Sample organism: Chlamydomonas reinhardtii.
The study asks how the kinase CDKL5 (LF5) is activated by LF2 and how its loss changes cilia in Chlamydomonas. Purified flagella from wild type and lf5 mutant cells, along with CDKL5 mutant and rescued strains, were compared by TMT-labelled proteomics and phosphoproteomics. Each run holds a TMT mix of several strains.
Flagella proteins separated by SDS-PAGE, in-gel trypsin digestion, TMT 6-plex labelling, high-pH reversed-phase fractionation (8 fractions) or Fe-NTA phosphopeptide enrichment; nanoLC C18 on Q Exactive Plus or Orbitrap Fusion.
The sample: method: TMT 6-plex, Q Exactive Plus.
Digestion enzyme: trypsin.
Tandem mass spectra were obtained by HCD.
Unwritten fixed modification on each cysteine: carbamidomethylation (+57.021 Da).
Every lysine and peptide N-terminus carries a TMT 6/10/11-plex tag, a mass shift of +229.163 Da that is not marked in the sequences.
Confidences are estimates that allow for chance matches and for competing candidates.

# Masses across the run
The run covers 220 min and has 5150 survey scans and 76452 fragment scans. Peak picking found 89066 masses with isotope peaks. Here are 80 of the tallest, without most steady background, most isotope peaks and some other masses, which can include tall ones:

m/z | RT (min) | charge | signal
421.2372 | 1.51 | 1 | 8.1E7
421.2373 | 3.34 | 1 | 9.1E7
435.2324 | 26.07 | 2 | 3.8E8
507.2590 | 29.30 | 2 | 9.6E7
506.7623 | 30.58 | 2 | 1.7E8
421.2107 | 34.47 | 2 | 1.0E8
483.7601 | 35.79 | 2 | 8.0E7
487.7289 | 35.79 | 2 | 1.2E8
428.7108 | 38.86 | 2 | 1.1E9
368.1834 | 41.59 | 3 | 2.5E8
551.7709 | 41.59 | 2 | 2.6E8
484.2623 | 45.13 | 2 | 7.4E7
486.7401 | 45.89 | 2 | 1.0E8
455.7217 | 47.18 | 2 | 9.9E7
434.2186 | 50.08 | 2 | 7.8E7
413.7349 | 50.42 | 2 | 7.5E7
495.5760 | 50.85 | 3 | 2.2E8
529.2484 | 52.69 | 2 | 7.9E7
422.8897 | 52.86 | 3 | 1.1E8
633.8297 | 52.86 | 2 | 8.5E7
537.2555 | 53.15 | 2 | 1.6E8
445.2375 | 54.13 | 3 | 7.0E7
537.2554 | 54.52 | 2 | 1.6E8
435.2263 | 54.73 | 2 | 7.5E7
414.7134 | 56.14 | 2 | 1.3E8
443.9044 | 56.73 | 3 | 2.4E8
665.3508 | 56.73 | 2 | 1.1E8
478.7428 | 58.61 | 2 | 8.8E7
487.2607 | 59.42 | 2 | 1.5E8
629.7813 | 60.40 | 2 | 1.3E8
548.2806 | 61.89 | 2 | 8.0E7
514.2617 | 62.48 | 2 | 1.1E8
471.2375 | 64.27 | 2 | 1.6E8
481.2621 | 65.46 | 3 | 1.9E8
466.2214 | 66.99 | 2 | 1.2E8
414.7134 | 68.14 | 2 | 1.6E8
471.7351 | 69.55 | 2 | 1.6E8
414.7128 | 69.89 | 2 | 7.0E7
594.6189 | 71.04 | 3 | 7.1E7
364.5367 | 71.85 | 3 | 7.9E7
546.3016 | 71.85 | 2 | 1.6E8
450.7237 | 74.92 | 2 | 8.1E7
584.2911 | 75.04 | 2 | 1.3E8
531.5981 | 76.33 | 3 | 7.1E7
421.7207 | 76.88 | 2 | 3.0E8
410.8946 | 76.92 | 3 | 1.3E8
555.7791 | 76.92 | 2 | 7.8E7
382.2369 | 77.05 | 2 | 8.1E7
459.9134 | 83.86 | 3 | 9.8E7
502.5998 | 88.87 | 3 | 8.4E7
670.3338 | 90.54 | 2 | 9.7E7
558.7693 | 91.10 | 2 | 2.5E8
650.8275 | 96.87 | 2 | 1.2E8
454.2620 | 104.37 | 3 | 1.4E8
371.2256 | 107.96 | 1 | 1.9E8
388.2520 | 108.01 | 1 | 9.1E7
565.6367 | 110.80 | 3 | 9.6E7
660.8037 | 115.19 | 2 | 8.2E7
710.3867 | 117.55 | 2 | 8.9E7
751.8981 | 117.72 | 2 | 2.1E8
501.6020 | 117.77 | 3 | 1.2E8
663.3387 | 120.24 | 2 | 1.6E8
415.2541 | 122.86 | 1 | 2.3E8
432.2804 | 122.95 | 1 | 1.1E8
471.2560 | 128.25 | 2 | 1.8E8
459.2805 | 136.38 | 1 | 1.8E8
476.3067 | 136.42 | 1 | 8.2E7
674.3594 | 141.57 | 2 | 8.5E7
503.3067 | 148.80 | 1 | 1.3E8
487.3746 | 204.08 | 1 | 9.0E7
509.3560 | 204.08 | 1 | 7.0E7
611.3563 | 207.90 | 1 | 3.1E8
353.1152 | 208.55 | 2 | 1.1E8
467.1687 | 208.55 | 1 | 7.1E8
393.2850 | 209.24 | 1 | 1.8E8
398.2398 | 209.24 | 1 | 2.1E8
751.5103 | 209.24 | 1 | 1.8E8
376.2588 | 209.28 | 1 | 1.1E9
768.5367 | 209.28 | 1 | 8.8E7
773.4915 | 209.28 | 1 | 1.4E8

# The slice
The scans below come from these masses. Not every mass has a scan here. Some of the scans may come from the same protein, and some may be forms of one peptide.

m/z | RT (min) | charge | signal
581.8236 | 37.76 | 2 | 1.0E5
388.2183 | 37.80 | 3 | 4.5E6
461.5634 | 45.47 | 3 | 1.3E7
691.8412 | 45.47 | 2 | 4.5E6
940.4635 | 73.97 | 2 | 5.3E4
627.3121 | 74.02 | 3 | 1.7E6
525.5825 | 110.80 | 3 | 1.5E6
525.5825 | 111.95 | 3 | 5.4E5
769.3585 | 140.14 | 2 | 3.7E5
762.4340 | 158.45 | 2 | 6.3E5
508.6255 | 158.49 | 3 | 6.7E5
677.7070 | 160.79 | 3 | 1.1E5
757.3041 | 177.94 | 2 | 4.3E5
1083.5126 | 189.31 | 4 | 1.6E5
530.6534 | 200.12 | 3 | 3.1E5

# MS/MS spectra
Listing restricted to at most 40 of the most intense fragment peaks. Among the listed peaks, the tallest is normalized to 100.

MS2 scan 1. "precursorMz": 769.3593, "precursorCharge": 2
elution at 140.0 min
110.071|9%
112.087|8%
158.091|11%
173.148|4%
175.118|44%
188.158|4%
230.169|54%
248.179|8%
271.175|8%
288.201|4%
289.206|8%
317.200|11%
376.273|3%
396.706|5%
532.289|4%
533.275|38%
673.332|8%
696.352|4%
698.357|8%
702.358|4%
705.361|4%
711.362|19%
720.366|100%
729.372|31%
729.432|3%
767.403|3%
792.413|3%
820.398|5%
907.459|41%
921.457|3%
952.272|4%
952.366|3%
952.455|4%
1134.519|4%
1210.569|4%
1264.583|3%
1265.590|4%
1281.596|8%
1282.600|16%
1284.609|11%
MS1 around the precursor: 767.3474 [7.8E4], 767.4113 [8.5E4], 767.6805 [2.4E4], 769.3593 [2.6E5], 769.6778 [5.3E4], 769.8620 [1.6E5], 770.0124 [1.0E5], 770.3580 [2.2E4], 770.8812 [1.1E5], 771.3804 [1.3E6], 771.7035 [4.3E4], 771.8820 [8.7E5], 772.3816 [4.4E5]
Peak annotations:
| m/z | ion |
|---|---|
| 175.118 | y1 +R |
| 288.201 | y2 +L |
| 767.403 | y7 |
| 317.200 | b1 +S |
| 533.275 | b3 +TD |
| 158.091 | y1-NH3 |
| 271.175 | y2-NH3 |
| 907.459 | y9-H3PO4 |
| 673.332 | b5-H3PO4 |
| 820.398 | b6-H3PO4 |
| 289.206 | a1 |
| 720.366 | precursor-H3PO4(2+) |
| 112.087 | imm(R-NH3) |
| 230.169 | whole tag |
Ranking:
#1 STDAS[Phospho]FTGSSLR (near certain, 98%)

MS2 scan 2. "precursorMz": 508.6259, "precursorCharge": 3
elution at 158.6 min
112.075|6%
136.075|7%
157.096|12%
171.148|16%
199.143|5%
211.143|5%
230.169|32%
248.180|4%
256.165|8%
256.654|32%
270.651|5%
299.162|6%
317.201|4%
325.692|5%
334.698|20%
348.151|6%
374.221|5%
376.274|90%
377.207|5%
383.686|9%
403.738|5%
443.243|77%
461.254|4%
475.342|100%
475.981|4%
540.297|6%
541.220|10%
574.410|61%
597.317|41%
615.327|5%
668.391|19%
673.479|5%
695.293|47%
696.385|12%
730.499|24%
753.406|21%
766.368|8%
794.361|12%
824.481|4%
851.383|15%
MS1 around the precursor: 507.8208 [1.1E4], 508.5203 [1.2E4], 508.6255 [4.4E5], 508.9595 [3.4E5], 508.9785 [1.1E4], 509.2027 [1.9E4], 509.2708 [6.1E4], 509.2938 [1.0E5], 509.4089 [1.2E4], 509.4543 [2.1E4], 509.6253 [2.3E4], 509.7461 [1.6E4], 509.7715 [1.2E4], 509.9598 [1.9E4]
Peak annotations:
| m/z | ion |
|---|---|
| 376.274 | y1 +K |
| 475.342 | y2 +V |
| 574.410 | y3 +V |
| 673.479 | y4 +V |
| 730.499 | y5 +G |
| 317.201 | b1 +S |
| 374.221 | b2 +G |
| 541.220 | b3 +S[Phospho] |
| 695.293 | b5 +PG |
| 794.361 | b6 +V |
| 851.383 | b7 +G |
| 443.243 | b3-H3PO4 |
| 540.297 | b4-H3PO4 |
| 597.317 | b5-H3PO4 |
| 696.385 | b6-H3PO4 |
| 753.406 | b7-H3PO4 |
| 766.368 | a6 |
| 157.096 | internal-GV |
| 171.148 | internal-VV-CO |
| 199.143 | internal-VV |
| 256.165 | internal-VGV |
| 230.169 | whole tag |
Ranking:
#1 SGS[Phospho]PGVGVVVK (near certain, 99%)

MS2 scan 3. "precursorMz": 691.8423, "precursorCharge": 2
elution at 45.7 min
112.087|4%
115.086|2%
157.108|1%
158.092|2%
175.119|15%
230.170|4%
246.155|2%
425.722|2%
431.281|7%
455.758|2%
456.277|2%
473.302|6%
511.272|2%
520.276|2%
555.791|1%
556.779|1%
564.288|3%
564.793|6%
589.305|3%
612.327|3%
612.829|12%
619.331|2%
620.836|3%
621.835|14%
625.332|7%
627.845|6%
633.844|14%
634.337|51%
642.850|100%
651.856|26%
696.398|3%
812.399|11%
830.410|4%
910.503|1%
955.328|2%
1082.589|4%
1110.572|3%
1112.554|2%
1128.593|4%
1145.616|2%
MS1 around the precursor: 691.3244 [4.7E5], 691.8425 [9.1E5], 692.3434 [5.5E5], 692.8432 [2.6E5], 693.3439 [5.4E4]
Peak annotations:
| m/z | ion |
|---|---|
| 175.119 | y1 +R |
| 246.155 | y2 +A |
| 589.305 | y6 |
| 473.302 | b2 +SR |
| 157.108 | y1-H2O |
| 158.092 | y1-NH3 |
| 812.399 | y9-H3PO4 |
| 456.277 | b2-NH3 |
| 696.398 | b5-H3PO4 |
| 520.276 | b9-H3PO4(2+) |
| 1110.572 | b10-H3PO4 |
| 555.791 | b10-H3PO4(2+) |
| 642.850 | precursor-H3PO4(2+) |
| 112.087 | imm(R-NH3) |
| 230.170 | whole tag |
Ranking:
#1 SRPGS[Phospho]GNATAR (very likely, 85%)

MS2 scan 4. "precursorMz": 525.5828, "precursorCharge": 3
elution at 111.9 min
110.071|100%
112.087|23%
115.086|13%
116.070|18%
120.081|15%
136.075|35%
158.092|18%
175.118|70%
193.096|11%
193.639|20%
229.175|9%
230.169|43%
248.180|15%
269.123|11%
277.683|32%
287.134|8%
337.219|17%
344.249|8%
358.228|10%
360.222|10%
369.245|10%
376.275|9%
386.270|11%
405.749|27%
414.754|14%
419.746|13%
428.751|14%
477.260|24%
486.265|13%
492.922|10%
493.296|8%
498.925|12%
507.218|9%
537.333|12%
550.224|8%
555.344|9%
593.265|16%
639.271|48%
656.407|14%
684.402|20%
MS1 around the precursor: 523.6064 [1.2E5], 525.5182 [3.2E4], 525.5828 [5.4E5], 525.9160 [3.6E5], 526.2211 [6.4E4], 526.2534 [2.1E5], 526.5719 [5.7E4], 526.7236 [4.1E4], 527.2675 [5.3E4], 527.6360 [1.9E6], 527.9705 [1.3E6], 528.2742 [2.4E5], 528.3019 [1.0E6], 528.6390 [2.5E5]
Peak annotations:
| m/z | ion |
|---|---|
| 175.118 | y1 +R |
| 639.271 | y5 |
| 386.270 | b1 +R |
| 193.639 | b1(2+) |
| 158.092 | y1-NH3 |
| 287.134 | y2-NH3 |
| 507.218 | y4-NH3 |
| 277.683 | b3-H3PO4(2+) |
| 419.746 | b5-H3PO4(2+) |
| 477.260 | b6-H3PO4(2+) |
| 492.922 | precursor-H3PO4(3+) |
| 110.071 | imm(H) |
| 112.087 | imm(R-NH3) |
| 120.081 | imm(F) |
| 136.075 | imm(Y) |
| 230.169 | whole tag |
Ranking:
#1 RVS[Phospho]FHDGYER (near certain, 99%)

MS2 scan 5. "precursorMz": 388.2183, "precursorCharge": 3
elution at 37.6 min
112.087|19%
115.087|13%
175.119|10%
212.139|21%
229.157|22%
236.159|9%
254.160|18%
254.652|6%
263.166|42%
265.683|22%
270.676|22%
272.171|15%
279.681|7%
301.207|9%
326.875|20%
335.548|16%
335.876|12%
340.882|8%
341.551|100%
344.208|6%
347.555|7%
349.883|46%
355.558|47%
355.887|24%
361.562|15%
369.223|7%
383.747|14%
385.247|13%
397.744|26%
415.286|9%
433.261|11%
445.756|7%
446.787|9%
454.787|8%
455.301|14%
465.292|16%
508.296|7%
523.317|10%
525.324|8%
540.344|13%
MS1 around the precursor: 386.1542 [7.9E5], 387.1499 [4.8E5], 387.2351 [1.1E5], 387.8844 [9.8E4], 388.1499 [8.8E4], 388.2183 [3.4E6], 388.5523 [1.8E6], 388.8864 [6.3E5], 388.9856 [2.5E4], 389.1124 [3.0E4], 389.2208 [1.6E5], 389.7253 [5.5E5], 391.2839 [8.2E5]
Peak annotations:
| m/z | ion |
|---|---|
| 175.119 | y1 +R |
| 272.171 | y2 +P |
| 525.324 | y4 +PR |
| 263.166 | y4(2+) |
| 301.207 | b1 +A |
| 229.157 | b2(2+) +R |
| 254.160 | y2-H2O |
| 508.296 | y4-NH3 |
| 254.652 | y4-NH3(2+) |
| 540.344 | b3-H3PO4 |
| 270.676 | b3-H3PO4(2+) |
| 355.558 | precursor-H3PO4(3+) |
| 112.087 | imm(R-NH3) |
Ranking:
#1 ART[Phospho]PRPR (near certain, 99%)

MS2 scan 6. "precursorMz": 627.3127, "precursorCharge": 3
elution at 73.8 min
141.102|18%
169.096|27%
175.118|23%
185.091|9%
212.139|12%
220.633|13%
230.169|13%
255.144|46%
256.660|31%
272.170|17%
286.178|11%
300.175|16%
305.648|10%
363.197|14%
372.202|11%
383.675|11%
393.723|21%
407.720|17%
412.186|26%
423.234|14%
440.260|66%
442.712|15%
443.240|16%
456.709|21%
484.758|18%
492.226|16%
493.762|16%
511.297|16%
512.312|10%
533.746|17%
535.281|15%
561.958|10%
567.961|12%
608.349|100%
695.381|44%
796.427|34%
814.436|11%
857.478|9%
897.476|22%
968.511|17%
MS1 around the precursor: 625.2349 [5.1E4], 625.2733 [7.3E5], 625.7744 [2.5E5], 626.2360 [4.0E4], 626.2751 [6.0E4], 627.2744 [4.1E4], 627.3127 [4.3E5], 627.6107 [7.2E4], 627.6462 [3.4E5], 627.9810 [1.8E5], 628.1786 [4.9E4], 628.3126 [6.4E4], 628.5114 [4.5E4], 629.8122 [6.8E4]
Peak annotations:
| m/z | ion |
|---|---|
| 175.118 | y1 +R |
| 272.170 | y2 +P |
| 440.260 | y4 +PA |
| 220.633 | y4(2+) |
| 511.297 | y5 +A |
| 608.349 | y6 +P |
| 695.381 | y7 +S |
| 796.427 | y8 +T |
| 897.476 | y9 +T |
| 968.511 | y10 +A |
| 484.758 | y10(2+) |
| 305.648 | b3(2+) +RGS[Phospho] |
| 456.709 | b7(2+) |
| 492.226 | b8(2+) +A |
| 255.144 | y2-NH3 |
| 423.234 | y4-NH3 |
| 512.312 | b3-H3PO4 |
| 256.660 | b3-H3PO4(2+) |
| 300.175 | b4-H3PO4(2+) |
| 383.675 | b5-H2O(2+) |
| 372.202 | b6-H3PO4(2+) |
| 412.186 | b6-H2O(2+) |
| 814.436 | b7-H3PO4 |
| 407.720 | b7-H3PO4(2+) |
| 443.240 | b8-H3PO4(2+) |
| 493.762 | b9-H3PO4(2+) |
| 533.746 | b9-H2O(2+) |
| 141.102 | internal-PA-CO |
| 169.096 | internal-PA |
| 185.091 | internal-SP |
| 230.169 | whole tag |
Ranking:
#1 RGS[Phospho]SSGAATTSPAPAPR (near certain, 98%)

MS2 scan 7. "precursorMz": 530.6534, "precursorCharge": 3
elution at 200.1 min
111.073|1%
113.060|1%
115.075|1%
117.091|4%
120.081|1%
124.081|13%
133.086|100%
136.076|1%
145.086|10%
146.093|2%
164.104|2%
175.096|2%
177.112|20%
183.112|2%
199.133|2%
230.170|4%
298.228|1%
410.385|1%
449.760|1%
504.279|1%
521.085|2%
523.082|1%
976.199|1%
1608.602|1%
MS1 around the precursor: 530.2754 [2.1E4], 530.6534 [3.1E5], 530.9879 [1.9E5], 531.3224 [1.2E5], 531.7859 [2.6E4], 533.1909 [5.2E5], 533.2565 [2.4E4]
Peak annotations: none made
Ranking: none found

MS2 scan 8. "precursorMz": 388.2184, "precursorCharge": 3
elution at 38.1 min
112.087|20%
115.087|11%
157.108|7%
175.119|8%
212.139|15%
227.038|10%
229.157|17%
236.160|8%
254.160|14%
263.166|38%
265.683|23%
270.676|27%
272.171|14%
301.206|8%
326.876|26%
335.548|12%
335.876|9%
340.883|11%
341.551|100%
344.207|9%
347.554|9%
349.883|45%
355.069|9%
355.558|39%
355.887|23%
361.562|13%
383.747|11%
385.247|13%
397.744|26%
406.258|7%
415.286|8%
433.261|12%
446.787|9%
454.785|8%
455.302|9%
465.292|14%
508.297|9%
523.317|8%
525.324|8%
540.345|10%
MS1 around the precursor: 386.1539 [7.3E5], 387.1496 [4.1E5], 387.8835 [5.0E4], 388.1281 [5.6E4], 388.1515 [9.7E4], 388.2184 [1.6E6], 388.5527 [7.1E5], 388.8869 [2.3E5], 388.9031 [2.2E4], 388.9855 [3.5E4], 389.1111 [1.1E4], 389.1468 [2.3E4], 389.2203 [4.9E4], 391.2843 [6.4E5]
Same precursor as scan 5. Shared peaks include that scan's b1, b2(2+), y1, y2, y4 and y4(2+).
Peak annotations:
| m/z | ion |
|---|---|
| 175.119 | y1 +R |
| 272.171 | y2 +P |
| 525.324 | y4 +PR |
| 263.166 | y4(2+) |
| 301.206 | b1 +A |
| 229.157 | b2(2+) +R |
| 157.108 | y1-H2O |
| 254.160 | y2-H2O |
| 508.297 | y4-NH3 |
| 540.345 | b3-H3PO4 |
| 270.676 | b3-H3PO4(2+) |
| 355.558 | precursor-H3PO4(3+) |
| 112.087 | imm(R-NH3) |
Ranking:
#1 ART[Phospho]PRPR (near certain, 99%)

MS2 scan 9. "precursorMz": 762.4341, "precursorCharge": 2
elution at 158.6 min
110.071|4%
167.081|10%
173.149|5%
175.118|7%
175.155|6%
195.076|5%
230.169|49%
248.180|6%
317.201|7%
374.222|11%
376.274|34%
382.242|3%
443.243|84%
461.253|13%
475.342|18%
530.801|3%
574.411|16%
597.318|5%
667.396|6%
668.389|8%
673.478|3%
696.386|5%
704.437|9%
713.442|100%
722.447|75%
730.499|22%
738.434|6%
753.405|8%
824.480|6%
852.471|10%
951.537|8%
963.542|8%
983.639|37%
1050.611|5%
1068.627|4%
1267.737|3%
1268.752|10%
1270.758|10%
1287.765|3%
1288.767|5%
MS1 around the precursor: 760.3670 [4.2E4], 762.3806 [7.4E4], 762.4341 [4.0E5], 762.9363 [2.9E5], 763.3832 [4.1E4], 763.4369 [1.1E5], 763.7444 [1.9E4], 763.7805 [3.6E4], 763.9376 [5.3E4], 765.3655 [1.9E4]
Same neutral mass as scan 2, at another charge and at about the same time. Recurring here: scan 2's b1, b2, y1, y2, y3, y4 and y5.
Peak annotations:
| m/z | ion |
|---|---|
| 376.274 | y1 +K |
| 475.342 | y2 +V |
| 574.411 | y3 +V |
| 673.478 | y4 +V |
| 730.499 | y5 +G |
| 983.639 | y8 +PGV |
| 317.201 | b1 +S |
| 374.222 | b2 +G |
| 443.243 | b3-H3PO4 |
| 597.318 | b5-H3PO4 |
| 696.386 | b6-H3PO4 |
| 753.405 | b7-H3PO4 |
| 852.471 | b8-H3PO4 |
| 951.537 | b9-H3PO4 |
| 1050.611 | b10-H3PO4 |
| 713.442 | precursor-H3PO4(2+) |
| 230.169 | whole tag |
Ranking:
#1 SGS[Phospho]PGVGVVVK (near certain, 99%)

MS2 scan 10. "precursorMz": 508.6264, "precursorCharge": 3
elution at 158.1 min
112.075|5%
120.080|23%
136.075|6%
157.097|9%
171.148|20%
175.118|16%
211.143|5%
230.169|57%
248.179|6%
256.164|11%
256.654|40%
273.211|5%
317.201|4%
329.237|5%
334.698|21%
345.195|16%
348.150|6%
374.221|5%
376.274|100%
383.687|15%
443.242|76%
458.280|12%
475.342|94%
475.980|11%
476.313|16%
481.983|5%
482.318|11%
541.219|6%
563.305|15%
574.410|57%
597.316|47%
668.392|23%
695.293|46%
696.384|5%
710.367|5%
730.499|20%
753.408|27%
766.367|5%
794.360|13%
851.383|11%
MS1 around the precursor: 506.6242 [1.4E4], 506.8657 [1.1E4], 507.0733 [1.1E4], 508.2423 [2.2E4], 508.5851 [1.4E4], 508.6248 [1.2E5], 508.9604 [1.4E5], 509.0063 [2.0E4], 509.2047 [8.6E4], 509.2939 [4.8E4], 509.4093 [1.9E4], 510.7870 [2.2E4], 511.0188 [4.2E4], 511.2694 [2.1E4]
Same precursor as scan 2. Shared peaks include that scan's b3, b5, b6, b7, y1, y2, y3 and y5.
Peak annotations:
| m/z | ion |
|---|---|
| 376.274 | y1 +K |
| 475.342 | y2 +V |
| 574.410 | y3 +V |
| 730.499 | y5 +GV |
| 317.201 | b1 +S |
| 374.221 | b2 +G |
| 541.219 | b3 +S[Phospho] |
| 695.293 | b5 +PG |
| 794.360 | b6 +V |
| 851.383 | b7 +G |
| 443.242 | b3-H3PO4 |
| 597.316 | b5-H3PO4 |
| 696.384 | b6-H3PO4 |
| 753.408 | b7-H3PO4 |
| 766.367 | a6 |
| 157.097 | internal-GV |
| 256.164 | internal-VGV |
| 230.169 | whole tag |
Ranking:
#1 SGS[Phospho]PGVGVVVK (near certain, 99%)

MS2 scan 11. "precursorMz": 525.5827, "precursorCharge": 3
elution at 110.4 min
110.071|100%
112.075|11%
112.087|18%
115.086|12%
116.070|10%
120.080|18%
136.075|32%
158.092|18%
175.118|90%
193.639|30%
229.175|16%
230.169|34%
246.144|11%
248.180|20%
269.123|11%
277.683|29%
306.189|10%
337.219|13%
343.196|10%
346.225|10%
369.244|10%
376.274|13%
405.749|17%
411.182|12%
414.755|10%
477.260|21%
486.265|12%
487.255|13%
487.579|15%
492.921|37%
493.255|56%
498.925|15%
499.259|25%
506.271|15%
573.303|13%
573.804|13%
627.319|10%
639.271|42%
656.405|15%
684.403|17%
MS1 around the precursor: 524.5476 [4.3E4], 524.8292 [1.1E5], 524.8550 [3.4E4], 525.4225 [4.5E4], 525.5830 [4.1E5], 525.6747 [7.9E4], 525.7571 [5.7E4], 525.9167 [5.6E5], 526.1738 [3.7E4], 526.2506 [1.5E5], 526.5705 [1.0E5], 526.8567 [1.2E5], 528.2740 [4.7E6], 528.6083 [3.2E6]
Same precursor as scan 4, but 2 min earlier. Shared peaks include scan 4's b1(2+), y1 and y5.
Peak annotations:
| m/z | ion |
|---|---|
| 175.118 | y1 +R |
| 639.271 | y5 |
| 193.639 | b1(2+) +R |
| 158.092 | y1-NH3 |
| 277.683 | b3-H3PO4(2+) |
| 477.260 | b6-H3PO4(2+) |
| 492.921 | precursor-H3PO4(3+) |
| 110.071 | imm(H) |
| 112.087 | imm(R-NH3) |
| 120.080 | imm(F) |
| 136.075 | imm(Y) |
| 230.169 | whole tag |
| 493.255 | precursor-H3PO4(3+) 13C |
Ranking:
#1 RVS[Phospho]FHDGYER (near certain, 99%)

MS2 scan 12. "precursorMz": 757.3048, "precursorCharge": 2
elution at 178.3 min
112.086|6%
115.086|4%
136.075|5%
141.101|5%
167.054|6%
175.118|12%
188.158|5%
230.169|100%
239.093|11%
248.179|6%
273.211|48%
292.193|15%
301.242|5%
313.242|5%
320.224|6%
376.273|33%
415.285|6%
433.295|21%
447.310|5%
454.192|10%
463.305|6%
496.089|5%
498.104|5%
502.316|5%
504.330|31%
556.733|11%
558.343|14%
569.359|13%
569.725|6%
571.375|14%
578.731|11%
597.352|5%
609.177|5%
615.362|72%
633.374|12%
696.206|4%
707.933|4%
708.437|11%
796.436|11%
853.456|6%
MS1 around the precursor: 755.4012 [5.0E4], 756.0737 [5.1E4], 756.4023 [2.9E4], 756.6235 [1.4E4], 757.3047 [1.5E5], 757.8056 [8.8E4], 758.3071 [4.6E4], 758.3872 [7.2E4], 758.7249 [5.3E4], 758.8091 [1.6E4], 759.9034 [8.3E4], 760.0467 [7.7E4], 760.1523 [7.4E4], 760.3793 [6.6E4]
Peak annotations: none made
Ranking: unidentified

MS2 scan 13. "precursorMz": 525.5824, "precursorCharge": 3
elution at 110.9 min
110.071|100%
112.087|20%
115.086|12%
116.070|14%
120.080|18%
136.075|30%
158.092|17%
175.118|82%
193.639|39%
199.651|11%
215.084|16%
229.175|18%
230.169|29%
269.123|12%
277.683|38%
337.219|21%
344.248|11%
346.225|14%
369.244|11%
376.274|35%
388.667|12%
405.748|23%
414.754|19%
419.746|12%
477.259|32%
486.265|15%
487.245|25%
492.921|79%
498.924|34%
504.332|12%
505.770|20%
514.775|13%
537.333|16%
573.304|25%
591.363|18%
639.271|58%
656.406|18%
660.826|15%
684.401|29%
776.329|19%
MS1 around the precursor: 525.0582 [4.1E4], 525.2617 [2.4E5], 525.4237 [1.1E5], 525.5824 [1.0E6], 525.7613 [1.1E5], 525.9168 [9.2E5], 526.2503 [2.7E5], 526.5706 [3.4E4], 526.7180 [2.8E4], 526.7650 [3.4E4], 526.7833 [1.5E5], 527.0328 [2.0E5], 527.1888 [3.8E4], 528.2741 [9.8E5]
Same precursor as scan 11. The peaks in common include scan 11's b1(2+), y1 and y5.
Peak annotations:
| m/z | ion |
|---|---|
| 175.118 | y1 +R |
| 639.271 | y5 |
| 776.329 | y6 +H |
| 388.667 | y6(2+) |
| 193.639 | b1(2+) +R |
| 158.092 | y1-NH3 |
| 277.683 | b3-H3PO4(2+) |
| 419.746 | b5-H3PO4(2+) |
| 477.259 | b6-H3PO4(2+) |
| 505.770 | b7-H3PO4(2+) |
| 492.921 | precursor-H3PO4(3+) |
| 110.071 | imm(H) |
| 112.087 | imm(R-NH3) |
| 120.080 | imm(F) |
| 136.075 | imm(Y) |
| 230.169 | whole tag |
Ranking:
#1 RVS[Phospho]FHDGYER (near certain, 99%)

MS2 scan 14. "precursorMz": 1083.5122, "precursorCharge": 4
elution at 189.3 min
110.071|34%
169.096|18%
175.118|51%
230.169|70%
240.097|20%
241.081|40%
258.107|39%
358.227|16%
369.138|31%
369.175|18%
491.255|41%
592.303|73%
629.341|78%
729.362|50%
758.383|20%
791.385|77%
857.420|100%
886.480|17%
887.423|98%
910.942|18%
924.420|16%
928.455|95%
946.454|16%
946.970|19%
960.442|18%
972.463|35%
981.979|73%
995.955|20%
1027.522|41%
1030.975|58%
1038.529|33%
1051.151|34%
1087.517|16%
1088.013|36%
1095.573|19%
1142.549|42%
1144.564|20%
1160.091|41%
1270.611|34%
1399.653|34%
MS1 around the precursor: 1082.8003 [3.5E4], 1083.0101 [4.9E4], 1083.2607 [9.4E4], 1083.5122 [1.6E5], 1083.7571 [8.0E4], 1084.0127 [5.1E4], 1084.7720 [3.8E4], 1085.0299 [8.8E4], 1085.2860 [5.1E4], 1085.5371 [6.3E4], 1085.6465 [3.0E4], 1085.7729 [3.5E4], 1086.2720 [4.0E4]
Peak annotations:
| m/z | ion |
|---|---|
| 175.118 | y1 +R |
| 491.255 | y5 |
| 592.303 | y6 +T |
| 729.362 | y7 +H |
| 857.420 | y9 +GA |
| 928.455 | y10 +A |
| 1027.522 | y11 +V |
| 1142.549 | y12 +D |
| 1270.611 | y13 +Q |
| 1399.653 | y14 +E |
| 358.227 | b2 +GA |
| 629.341 | b5 +GVD |
| 758.383 | b6 +E |
| 887.423 | b7 +E |
| 924.420 | b16(2+) |
| 1030.975 | b19(2+) +AAA |
| 1087.517 | b20(2+) +L |
| 791.385 | b14-H3PO4(2+) |
| 910.942 | b17-H3PO4(2+) |
| 981.979 | b19-H3PO4(2+) |
| 1038.529 | b20-H3PO4(2+) |
| 169.096 | internal-PA |
| 240.097 | internal-EQ-H2O |
| 258.107 | internal-EQ |
| 110.071 | imm(H) |
| 230.169 | whole tag |
| 1088.013 | b20(2+) 13C |
Ranking:
#1 GAGVDEEPEGSVRS[Phospho]PAAAALLEEQEQEQDVAGAHTGSATR with an M+2 precursor (very likely, 85%)
#2 GAGVDEEPEGS[Phospho]VRSPAAAALLEEQEQEQDVAGAHTGSATR with an M+2 precursor (long shot, 15%)
These differ only in where the modification sits.

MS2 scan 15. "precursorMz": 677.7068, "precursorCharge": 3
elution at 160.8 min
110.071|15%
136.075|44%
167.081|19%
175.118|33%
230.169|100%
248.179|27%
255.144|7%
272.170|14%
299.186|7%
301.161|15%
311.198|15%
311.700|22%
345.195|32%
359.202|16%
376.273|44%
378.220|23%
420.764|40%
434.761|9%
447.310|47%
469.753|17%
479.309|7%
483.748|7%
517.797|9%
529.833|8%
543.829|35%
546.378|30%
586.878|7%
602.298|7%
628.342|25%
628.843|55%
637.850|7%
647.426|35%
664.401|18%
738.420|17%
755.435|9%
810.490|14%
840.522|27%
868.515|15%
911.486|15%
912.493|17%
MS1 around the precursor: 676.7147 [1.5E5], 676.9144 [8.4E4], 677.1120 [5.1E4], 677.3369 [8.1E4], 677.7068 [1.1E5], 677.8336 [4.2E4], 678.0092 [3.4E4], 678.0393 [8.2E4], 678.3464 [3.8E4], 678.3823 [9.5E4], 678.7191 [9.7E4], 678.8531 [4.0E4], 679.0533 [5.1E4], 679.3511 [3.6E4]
Peak annotations:
| m/z | ion |
|---|---|
| 376.273 | y1 +K |
| 447.310 | y2 +A |
| 546.378 | y3 +V |
| 647.426 | y4 +T |
| 810.490 | y5 +Y |
| 483.748 | b7(2+) |
| 299.186 | b4-H3PO4(2+) |
| 755.435 | b6-H3PO4 |
| 378.220 | b6-H3PO4(2+) |
| 868.515 | b7-H3PO4 |
| 434.761 | b7-H3PO4(2+) |
| 136.075 | imm(Y) |
| 230.169 | whole tag |
Ranking:
#1 RAAS[Phospho]TGLPSAYTVAK (very likely, 90%)
#2 RAAST[Phospho]GLPSAYTVAK (long shot, 5%)
These differ only in where the modification sits.

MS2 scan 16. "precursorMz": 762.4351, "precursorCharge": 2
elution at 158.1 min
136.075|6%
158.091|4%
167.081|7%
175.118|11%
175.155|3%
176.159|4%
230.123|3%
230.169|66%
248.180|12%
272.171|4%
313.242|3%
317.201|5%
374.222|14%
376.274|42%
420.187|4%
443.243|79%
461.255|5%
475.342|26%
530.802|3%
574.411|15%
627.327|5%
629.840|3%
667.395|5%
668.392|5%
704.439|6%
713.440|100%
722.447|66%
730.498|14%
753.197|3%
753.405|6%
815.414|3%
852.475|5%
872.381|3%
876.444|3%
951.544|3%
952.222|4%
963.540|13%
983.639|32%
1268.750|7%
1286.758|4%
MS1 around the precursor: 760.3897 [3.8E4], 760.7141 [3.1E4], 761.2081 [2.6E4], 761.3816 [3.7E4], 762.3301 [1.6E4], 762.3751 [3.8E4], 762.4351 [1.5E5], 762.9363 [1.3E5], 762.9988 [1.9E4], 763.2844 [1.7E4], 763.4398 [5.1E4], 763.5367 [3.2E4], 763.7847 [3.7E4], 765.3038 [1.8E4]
The same neutral mass as scan 2, in a different charge state and at about the same time. Recurring here: that scan's b1, b2, y1, y2, y3 and y5.
Peak annotations:
| m/z | ion |
|---|---|
| 376.274 | y1 +K |
| 475.342 | y2 +V |
| 574.411 | y3 +V |
| 730.498 | y5 +GV |
| 983.639 | y8 +PGV |
| 317.201 | b1 +S |
| 374.222 | b2 +G |
| 443.243 | b3-H3PO4 |
| 753.405 | b7-H3PO4 |
| 852.475 | b8-H3PO4 |
| 951.544 | b9-H3PO4 |
| 713.440 | precursor-H3PO4(2+) |
| 230.169 | whole tag |
Ranking:
#1 SGS[Phospho]PGVGVVVK (near certain, 99%)

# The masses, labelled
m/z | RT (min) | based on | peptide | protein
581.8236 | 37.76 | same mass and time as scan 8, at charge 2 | ART[Phospho]PRPR | Uncharacterized protein (A0A2K3E4V6)
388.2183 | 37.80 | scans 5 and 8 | ART[Phospho]PRPR | Uncharacterized protein (A0A2K3E4V6)
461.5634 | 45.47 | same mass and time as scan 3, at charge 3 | SRPGS[Phospho]GNATAR | Uncharacterized protein (A0A2K3CWI5)
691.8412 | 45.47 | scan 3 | SRPGS[Phospho]GNATAR | Uncharacterized protein (A0A2K3CWI5)
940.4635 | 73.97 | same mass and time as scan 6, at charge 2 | RGS[Phospho]SSGAATTSPAPAPR | Uncharacterized protein (A0A2K3E3S5)
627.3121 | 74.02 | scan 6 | RGS[Phospho]SSGAATTSPAPAPR | Uncharacterized protein (A0A2K3E3S5)
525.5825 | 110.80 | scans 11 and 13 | RVS[Phospho]FHDGYER | Uncharacterized protein (A0A2K3E3S5)
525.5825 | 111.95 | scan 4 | RVS[Phospho]FHDGYER | Uncharacterized protein (A0A2K3E3S5)
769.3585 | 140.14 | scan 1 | STDAS[Phospho]FTGSSLR | Uncharacterized protein (A0A2K3E3S5)
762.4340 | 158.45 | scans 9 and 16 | SGS[Phospho]PGVGVVVK | Uncharacterized protein (A0A2K3E3S5)
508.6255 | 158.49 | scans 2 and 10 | SGS[Phospho]PGVGVVVK | Uncharacterized protein (A0A2K3E3S5)
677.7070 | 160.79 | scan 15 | RAAS[Phospho]TGLPSAYTVAK (site uncertain) | Uncharacterized protein (A0A2K3E3S5)
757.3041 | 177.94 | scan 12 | unlabelled | -
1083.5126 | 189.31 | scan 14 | GAGVDEEPEGSVRS[Phospho]PAAAALLEEQEQEQDVAGAHTGSATR with an M+2 precursor (site uncertain) | Uncharacterized protein (A0A2K3CWI5)
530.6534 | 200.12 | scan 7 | unlabelled | -

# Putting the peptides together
- Scans 1, 2, 4, 6, 9, 10, 11, 13, 15 and 16: 5 peptides of Uncharacterized protein (CHLRE_02g147750v5, A0A2K3E3S5). These scans cover residues 116-127, 303-319, 341-355, 507-517 and 1121-1130 of its 1130 residues.
- Scans 3 and 14: 2 peptides of Uncharacterized protein (CHLRE_15g636600v5, A0A2K3CWI5). These scans cover residues 125-164 and 338-348 of its 2652 residues.